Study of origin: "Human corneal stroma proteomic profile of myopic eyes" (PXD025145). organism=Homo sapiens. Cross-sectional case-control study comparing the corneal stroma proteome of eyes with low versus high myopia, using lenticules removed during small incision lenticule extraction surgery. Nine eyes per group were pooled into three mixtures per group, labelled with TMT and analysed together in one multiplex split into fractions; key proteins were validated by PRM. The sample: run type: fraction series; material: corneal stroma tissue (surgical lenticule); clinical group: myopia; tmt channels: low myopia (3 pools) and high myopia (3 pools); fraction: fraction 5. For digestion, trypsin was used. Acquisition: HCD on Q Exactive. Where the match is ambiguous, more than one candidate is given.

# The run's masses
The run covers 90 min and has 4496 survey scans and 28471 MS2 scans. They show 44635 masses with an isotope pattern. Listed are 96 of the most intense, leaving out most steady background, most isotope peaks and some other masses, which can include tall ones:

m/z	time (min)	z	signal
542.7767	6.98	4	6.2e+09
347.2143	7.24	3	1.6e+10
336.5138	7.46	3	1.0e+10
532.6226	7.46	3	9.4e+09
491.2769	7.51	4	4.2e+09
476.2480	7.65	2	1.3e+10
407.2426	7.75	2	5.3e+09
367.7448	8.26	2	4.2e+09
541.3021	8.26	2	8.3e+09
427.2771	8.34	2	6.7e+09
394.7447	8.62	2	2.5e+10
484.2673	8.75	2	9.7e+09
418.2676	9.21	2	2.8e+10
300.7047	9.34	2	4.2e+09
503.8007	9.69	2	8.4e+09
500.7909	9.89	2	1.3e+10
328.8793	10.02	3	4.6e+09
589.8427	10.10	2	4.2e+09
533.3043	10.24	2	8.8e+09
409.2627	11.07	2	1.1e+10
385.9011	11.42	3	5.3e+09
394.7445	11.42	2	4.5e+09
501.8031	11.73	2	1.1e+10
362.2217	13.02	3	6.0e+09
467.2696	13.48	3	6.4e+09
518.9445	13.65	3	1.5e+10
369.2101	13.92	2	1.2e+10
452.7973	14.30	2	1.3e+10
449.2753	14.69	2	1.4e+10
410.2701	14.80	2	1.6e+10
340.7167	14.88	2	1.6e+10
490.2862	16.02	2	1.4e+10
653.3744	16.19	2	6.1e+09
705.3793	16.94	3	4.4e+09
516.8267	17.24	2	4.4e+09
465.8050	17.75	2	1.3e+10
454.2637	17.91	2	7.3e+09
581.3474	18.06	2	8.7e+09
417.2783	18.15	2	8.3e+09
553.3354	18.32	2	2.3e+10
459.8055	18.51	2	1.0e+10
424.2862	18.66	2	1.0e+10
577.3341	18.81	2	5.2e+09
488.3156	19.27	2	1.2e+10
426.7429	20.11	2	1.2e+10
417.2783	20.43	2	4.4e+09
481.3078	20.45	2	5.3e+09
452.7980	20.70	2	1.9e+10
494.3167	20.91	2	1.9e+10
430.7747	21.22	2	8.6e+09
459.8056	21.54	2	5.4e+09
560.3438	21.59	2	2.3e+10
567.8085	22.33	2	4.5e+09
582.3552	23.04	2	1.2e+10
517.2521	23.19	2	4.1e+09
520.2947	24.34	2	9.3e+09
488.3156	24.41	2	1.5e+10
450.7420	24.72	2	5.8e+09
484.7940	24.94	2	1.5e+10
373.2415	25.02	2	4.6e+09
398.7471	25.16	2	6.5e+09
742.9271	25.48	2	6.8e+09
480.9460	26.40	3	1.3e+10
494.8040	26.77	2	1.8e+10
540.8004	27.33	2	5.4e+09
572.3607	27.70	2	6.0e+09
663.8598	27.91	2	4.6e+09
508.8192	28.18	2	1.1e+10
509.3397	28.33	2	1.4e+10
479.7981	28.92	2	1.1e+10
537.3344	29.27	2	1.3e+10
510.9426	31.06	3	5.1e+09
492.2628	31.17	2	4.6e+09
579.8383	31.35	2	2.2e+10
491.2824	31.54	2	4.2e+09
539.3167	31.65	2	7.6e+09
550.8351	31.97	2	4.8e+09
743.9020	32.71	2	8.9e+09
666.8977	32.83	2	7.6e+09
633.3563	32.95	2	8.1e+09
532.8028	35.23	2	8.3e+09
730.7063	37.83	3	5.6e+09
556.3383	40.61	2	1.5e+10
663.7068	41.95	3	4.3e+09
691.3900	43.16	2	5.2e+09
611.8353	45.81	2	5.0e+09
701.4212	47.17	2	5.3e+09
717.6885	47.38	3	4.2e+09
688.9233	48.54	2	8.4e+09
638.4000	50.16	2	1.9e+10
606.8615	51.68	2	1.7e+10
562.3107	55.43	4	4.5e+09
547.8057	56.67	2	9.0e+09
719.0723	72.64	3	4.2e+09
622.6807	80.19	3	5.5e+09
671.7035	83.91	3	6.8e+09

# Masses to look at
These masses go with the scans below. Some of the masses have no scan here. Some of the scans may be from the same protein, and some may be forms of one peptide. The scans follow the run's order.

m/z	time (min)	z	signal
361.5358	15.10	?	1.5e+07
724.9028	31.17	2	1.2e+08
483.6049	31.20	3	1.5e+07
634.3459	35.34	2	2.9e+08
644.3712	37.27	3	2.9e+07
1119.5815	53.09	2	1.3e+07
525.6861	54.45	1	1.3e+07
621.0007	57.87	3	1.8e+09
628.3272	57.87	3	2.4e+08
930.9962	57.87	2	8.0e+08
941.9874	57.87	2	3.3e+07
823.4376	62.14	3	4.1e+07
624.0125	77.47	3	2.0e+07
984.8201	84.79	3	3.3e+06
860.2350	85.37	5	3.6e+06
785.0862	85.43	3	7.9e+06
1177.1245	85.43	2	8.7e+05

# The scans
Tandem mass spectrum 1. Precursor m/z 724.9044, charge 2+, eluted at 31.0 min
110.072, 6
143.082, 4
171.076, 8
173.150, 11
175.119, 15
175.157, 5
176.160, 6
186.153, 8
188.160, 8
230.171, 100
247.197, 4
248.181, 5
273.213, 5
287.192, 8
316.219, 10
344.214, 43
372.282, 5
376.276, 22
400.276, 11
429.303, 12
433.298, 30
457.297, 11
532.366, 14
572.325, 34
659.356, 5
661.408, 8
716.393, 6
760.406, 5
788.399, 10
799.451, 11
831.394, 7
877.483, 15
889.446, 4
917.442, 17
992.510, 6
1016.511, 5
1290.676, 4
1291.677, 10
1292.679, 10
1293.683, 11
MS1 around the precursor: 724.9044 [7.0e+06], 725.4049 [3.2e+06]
Ranking:
1. [+229.1629]-NIDSEEVGK[+229.1629] (0.99)
From: Collagen alpha-3(VI) chain (COL6A3, P12111)
Annotation:
mz,ion
230.171,intact tag
344.214,b1
572.325,b3
433.298,y2
376.276,y1
917.442,b6
877.483,y6
532.366,y3
429.303,a2
457.297,b2
316.219,a1
788.399,b5
661.408,y4
716.393,precursor-17^2+
992.510,y7
1016.511,b7
659.356,b4
760.406,a5
889.446,a6

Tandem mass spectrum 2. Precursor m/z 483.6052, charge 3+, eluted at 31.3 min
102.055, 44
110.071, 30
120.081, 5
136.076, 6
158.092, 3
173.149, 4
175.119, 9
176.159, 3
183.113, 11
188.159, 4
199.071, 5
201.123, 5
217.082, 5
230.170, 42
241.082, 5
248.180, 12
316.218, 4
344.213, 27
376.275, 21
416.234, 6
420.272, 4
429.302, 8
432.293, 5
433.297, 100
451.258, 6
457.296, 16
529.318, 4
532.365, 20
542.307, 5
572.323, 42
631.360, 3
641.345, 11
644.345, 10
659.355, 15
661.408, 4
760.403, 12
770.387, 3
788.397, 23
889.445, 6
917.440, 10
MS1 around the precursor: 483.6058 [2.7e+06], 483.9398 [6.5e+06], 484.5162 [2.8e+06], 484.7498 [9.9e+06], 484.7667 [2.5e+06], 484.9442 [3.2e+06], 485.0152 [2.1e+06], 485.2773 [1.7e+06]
The same neutral mass as scan 1, in a different charge state and at about the same time. The peaks in common include scan 1's b3, b4, b5, b6, y1, y2, y3 and y4.
Ranking:
1. [+229.1629]-NIDSEEVGK[+229.1629] (0.99)
From: Collagen alpha-3(VI) chain (COL6A3, P12111)
Annotation:
mz,ion
433.297,y2
102.055,E immonium
572.323,b3
230.170,intact tag
344.213,b1
788.397,b5
376.275,y1
532.365,y3
457.296,b2
659.355,b4
760.403,a5
641.345,b4-18
917.440,b6
429.302,a2
889.445,a6
199.071,int SE-18
217.082,int SE
661.408,y4
316.218,a1
631.360,a4
770.387,b5-18

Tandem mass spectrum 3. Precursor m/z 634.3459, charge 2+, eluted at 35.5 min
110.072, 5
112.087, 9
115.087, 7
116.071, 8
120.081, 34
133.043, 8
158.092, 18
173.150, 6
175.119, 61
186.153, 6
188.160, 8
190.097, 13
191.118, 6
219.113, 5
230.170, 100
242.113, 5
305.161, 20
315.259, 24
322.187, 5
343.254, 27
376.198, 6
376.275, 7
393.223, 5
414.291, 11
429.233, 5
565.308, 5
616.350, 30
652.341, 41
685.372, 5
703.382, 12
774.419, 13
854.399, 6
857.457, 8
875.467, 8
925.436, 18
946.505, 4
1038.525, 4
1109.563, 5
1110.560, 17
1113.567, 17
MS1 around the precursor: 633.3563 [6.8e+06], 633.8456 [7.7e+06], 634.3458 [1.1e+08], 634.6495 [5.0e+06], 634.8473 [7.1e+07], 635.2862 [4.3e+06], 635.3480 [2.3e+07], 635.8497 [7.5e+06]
Ranking:
1. [+229.1629]-IASN[+0.9840]SATAFR (0.99)
From: Collagen alpha-3(VI) chain (COL6A3, P12111)
Annotation:
mz,ion
230.170,intact tag
175.119,y1
652.341,y6
120.081,F immonium
616.350,b4
343.254,b1
315.259,a1
305.161,y2-17
925.436,y9
158.092,y1-17
774.419,b6
703.382,b5
414.291,b2
112.087,R-17 immonium
875.467,b7
857.457,b7-18
854.399,y8
376.198,y3-17
191.118,int AF-28
685.372,b5-18
565.308,y5
219.113,int AF
322.187,y2
393.223,y3
946.505,b8

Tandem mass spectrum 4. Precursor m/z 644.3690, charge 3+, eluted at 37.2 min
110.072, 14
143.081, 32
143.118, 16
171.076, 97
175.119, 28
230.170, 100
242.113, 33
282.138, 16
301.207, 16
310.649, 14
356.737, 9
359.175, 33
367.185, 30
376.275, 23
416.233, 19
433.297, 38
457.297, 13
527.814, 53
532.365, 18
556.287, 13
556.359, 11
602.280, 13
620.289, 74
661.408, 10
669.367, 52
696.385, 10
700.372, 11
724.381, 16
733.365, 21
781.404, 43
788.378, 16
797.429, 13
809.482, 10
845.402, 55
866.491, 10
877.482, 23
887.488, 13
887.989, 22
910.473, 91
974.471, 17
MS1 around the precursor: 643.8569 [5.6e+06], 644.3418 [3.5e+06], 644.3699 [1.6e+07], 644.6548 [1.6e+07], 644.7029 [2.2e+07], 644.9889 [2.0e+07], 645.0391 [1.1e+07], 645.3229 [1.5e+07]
Relative to scan 1, this peptide measures about 482.29 Da heavier. Shared peaks include that scan's y1, y2, y3, y4 and y6.
Ranking:
1. [+229.1629]-AVGVRNIDSEEVGK[+229.1629] (0.99)
From: Collagen alpha-3(VI) chain (COL6A3, P12111)
Annotation:
mz,ion
230.170,intact tag
527.814,b8^2+
433.297,y2
376.275,y1
877.482,y6
532.365,y3
301.207,b1
457.297,b3
700.372,b11^2+
661.408,y4
809.482,b6-17
356.737,b5^2+

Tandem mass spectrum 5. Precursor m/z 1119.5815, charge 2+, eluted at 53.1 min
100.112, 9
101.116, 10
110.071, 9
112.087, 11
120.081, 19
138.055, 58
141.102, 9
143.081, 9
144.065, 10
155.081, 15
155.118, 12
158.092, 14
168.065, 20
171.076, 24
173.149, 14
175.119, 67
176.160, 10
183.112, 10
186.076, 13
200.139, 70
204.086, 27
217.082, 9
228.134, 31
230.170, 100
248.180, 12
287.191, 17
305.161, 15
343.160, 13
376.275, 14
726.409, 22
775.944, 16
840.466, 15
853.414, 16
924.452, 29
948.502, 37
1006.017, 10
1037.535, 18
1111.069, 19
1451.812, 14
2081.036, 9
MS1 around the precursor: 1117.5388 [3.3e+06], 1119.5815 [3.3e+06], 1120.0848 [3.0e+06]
Ranking:
1. NIDSEEVGK[+229.1629]IASNSATAFR (0.99)
From: Collagen alpha-3(VI) chain (COL6A3, P12111)
Annotation:
mz,ion
230.170,intact tag
200.139,a2
175.119,y1
948.502,y16^2+
228.134,b2
924.452,y9
726.409,y12^2+
1111.069,precursor-17^2+
120.081,F immonium
1037.535,y10
775.944,y13^2+
853.414,y8
840.466,y14^2+
305.161,y2-17
158.092,y1-17
1451.812,y12
343.160,b3
112.087,R-17 immonium
1006.017,y17^2+
217.082,int SE

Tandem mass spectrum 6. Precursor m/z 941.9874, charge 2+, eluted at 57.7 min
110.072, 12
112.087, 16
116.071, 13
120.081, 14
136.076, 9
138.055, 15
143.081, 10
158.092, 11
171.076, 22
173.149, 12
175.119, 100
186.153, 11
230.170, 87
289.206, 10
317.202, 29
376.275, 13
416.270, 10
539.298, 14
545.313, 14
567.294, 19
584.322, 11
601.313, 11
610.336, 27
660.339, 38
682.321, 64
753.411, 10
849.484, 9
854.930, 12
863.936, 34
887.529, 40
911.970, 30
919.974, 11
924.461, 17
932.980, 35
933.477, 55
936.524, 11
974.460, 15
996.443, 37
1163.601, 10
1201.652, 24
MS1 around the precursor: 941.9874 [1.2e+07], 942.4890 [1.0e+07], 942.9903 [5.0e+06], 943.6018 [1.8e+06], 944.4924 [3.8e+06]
Ranking:
1. [+229.1629]-SVEDAQDVSLALTQR, carrying a sodium ion in place of a proton (+21.982 Da) at an undetermined site (0.40)
2. none of these (0.60)
From: Collagen alpha-3(VI) chain (COL6A3, P12111), if the peptide is right
Annotation:
mz,ion
175.119,y1
230.170,intact tag
682.321,b4
933.477,precursor-17^2+
887.529,y8
996.443,b7
932.980,precursor-18^2+
317.202,b1
1201.652,y11
567.294,b3
112.087,R-17 immonium
539.298,a3
158.092,y1-17
416.270,b2
289.206,a1

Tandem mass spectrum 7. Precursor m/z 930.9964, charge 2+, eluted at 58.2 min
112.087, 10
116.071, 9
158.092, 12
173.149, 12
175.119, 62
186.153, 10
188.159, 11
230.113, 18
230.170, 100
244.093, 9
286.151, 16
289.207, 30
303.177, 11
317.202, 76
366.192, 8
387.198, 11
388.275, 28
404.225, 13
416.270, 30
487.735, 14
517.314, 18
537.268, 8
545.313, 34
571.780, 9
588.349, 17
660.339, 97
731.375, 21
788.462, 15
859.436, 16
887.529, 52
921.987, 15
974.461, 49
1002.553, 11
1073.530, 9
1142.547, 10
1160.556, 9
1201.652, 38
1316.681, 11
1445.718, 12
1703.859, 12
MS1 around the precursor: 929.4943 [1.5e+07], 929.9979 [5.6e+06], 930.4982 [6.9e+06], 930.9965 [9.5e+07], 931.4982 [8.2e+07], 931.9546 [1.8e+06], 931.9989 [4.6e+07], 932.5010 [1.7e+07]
Ranking:
1. [+229.1629]-SVEDAQDVSLALTQR (0.99)
From: Collagen alpha-3(VI) chain (COL6A3, P12111)
Annotation:
mz,ion
230.170,intact tag
660.339,b4
317.202,b1
175.119,y1
887.529,y8
974.461,b7
1201.652,y11
545.313,b3
416.270,b2
289.207,a1
388.275,a2
731.375,b5
230.113,int TQ
588.349,y5
286.151,y2-17
859.436,b6
788.462,y7
921.987,precursor-18^2+
404.225,y3
1445.718,y13
158.092,y1-17
1316.681,y12
1002.553,y9
387.198,y3-17
303.177,y2
1142.547,b9-18
112.087,R-17 immonium
1073.530,b8
244.093,int QD
1160.556,b9

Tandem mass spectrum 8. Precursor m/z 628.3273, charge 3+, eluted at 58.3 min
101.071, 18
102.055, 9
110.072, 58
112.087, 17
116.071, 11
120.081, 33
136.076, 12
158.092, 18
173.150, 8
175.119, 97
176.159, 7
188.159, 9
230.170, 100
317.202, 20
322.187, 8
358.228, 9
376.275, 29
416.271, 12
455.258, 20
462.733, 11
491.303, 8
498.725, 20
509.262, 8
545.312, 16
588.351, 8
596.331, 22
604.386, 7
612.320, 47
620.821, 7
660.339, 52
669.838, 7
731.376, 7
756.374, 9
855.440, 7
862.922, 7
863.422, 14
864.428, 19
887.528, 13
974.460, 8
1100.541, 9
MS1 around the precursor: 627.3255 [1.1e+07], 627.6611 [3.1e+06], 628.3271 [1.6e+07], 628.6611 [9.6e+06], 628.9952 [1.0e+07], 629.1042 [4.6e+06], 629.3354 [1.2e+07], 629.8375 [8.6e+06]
Compared with scan 7, this peptide measures about 21.98 Da heavier. Recurring here: scan 7's b1, b2, b3, b4, b5, y1, y5 and y8.
Ranking:
1. [+229.1629]-SVEDAQDVSLALTQR with a sodium ion in place of a proton (+21.982 Da) (unlocalised) (0.90)
From: Collagen alpha-3(VI) chain (COL6A3, P12111)
Annotation:
mz,ion
230.170,intact tag
175.119,y1
660.339,b4
612.320,y11^2+
317.202,b1
158.092,y1-17
101.071,Q immonium
112.087,R-17 immonium
545.312,b3
887.528,y8
416.271,b2
102.055,E immonium
588.351,y5
669.838,y12^2+
731.376,b5

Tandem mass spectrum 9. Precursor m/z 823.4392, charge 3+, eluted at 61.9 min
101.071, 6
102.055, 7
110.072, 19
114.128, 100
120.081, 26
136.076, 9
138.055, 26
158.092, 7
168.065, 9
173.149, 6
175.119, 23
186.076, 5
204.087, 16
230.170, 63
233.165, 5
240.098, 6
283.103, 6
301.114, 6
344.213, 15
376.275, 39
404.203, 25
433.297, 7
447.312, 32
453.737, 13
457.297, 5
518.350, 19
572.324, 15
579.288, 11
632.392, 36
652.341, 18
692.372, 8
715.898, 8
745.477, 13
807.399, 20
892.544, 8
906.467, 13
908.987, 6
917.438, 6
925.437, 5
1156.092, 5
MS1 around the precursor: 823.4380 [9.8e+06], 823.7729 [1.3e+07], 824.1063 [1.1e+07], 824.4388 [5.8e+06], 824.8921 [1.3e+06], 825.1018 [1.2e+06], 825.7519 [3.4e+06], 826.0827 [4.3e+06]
Relative to scan 3, the neutral mass is about 1200.62 Da heavier. Recurring here: that scan's y1, y6 and y9.
Ranking:
1. [+229.1629]-NIDSEEVGK[+229.1629]IASN[+0.9840]SATAFR (0.90)
From: Collagen alpha-3(VI) chain (COL6A3, P12111)
Annotation:
mz,ion
230.170,intact tag
120.081,F immonium
175.119,y1
652.341,y6
344.213,b1
572.324,b3
715.898,b9^2+
102.055,E immonium
158.092,y1-17
908.987,b13^2+
917.438,b6
925.437,y9
457.297,b2

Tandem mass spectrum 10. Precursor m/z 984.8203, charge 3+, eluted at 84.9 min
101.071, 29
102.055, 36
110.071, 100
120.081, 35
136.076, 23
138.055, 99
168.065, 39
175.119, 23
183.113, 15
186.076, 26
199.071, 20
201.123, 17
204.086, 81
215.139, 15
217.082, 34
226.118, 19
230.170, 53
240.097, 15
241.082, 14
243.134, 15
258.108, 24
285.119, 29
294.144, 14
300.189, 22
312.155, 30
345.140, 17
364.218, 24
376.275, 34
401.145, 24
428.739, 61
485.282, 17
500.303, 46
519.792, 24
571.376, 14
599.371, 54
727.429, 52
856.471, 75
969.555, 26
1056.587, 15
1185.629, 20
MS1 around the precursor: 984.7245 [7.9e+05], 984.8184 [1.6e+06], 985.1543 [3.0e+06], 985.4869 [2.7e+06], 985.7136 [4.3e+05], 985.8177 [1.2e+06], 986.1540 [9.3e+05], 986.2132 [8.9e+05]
Ranking:
1. [+229.1629]-VGNVQELSELSEQVLETLHDAM[+15.9949]HE (0.85)
2. [+229.1629]-VGNVQELSELSEQVLETLH[+15.9949]DAMHE (0.05)
Positional isomers that this scan does not fully resolve.
From: Collagen alpha-3(VI) chain (COL6A3, P12111)
Annotation, assuming the first:
mz,ion
110.071,H immonium
856.471,b6
599.371,b4
230.170,intact tag
727.429,b5
500.303,b3
102.055,E immonium
285.119,y2
101.071,Q immonium
969.555,b7
1185.629,b9
345.140,int SEQ
1056.587,b8
571.376,a4

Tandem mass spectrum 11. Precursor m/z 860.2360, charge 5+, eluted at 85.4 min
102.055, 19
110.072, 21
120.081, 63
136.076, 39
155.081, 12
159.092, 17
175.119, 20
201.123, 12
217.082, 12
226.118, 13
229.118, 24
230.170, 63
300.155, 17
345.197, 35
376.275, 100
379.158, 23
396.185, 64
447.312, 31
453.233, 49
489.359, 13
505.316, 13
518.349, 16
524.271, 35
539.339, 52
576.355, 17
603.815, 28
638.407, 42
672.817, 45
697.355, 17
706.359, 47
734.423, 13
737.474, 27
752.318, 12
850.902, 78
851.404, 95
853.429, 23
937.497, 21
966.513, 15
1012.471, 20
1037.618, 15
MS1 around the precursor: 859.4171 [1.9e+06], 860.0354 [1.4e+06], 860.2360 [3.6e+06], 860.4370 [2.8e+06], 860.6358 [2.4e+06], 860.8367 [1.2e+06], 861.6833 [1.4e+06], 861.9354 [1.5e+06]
Ranking:
1. [+229.1629]-VGNVQELSELSEQVLETLHDAMHETLC[+57.0215]P[+15.9949]GVTDAAK[+229.1629] at M+2 (0.40)
2. [+229.1629]-VGNVQELSELSEQVLETLHDAM[+15.9949]HETLC[+57.0215]PGVTDAAK[+229.1629] at M+2 (0.05)
3. [+229.1629]-VGN[+0.9840]VQELSELSEQVLETLHDAM[+15.9949]HETLC[+57.0215]PGVTDAAK[+229.1629] at M+1 (0.05)
4. none of these (0.50)
From: Collagen alpha-3(VI) chain (COL6A3, P12111), if the peptide is right
Annotation, assuming the first:
mz,ion
376.275,y1
230.170,intact tag
447.312,y2
110.072,H immonium
102.055,E immonium
518.349,y3
734.423,y5

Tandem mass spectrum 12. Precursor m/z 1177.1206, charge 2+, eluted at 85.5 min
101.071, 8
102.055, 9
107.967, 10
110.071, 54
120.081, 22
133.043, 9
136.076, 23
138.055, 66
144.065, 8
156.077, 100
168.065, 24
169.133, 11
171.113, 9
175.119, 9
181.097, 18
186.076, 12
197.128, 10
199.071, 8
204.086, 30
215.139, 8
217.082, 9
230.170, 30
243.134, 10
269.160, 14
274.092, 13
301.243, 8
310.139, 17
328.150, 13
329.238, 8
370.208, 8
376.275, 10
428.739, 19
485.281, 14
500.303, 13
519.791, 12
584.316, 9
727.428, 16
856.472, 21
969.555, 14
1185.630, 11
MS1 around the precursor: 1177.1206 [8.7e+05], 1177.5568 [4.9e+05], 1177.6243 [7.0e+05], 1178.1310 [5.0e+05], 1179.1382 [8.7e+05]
Relative to scan 10, this peptide measures about 599.21 Da lighter. Recurring here: that scan's b3, b5, b6, b7 and b9.
Ranking:
1. [+229.1629]-VGNVQELSELSEQVLETLH (0.99)
From: Collagen alpha-3(VI) chain (COL6A3, P12111)
Annotation:
mz,ion
156.077,y1
110.071,H immonium
230.170,intact tag
856.472,b6
727.428,b5
969.555,b7
269.160,y2
500.303,b3
1185.630,b9
102.055,E immonium
301.243,a1
329.238,b1
370.208,y3
101.071,Q immonium

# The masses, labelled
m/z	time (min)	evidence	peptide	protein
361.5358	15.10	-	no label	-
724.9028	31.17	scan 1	[+229.1629]-NIDSEEVGK[+229.1629]	COL6A3
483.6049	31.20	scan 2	[+229.1629]-NIDSEEVGK[+229.1629]	COL6A3
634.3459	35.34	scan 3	[+229.1629]-IASN[+0.9840]SATAFR	COL6A3
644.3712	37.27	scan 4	[+229.1629]-AVGVRNIDSEEVGK[+229.1629]	COL6A3
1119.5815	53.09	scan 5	NIDSEEVGK[+229.1629]IASNSATAFR	COL6A3
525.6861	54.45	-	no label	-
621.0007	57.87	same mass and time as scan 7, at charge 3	[+229.1629]-SVEDAQDVSLALTQR	COL6A3
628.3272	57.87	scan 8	[+229.1629]-SVEDAQDVSLALTQR and a sodium ion in place of a proton (+21.982 Da), position not fixed by the fragments	COL6A3
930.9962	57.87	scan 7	[+229.1629]-SVEDAQDVSLALTQR	COL6A3
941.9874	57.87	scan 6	[+229.1629]-SVEDAQDVSLALTQR + a sodium ion in place of a proton (+21.982 Da) (site open) (only a guess)	COL6A3, if the peptide is right
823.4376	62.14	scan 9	[+229.1629]-NIDSEEVGK[+229.1629]IASN[+0.9840]SATAFR	COL6A3
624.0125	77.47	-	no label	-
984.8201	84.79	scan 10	[+229.1629]-VGNVQELSELSEQVLETLHDAM[+15.9949]HE (site uncertain)	COL6A3
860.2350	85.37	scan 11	[+229.1629]-VGNVQELSELSEQVLETLHDAMHETLC[+57.0215]P[+15.9949]GVTDAAK[+229.1629] at M+2 (only a guess)	COL6A3, if the peptide is right
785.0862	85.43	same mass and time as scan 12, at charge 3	[+229.1629]-VGNVQELSELSEQVLETLH	COL6A3
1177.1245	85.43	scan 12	[+229.1629]-VGNVQELSELSEQVLETLH	COL6A3

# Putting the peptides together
- Scans 1, 2, 3, 4, 5, 7, 8, 9, 10 and 12: 7 peptides of Collagen alpha-3(VI) chain (COL6A3, P12111). These scans cover residues 1755-1769 and 1775-1822 of its 3177 residues. Scans 6 and 11 may belong here too.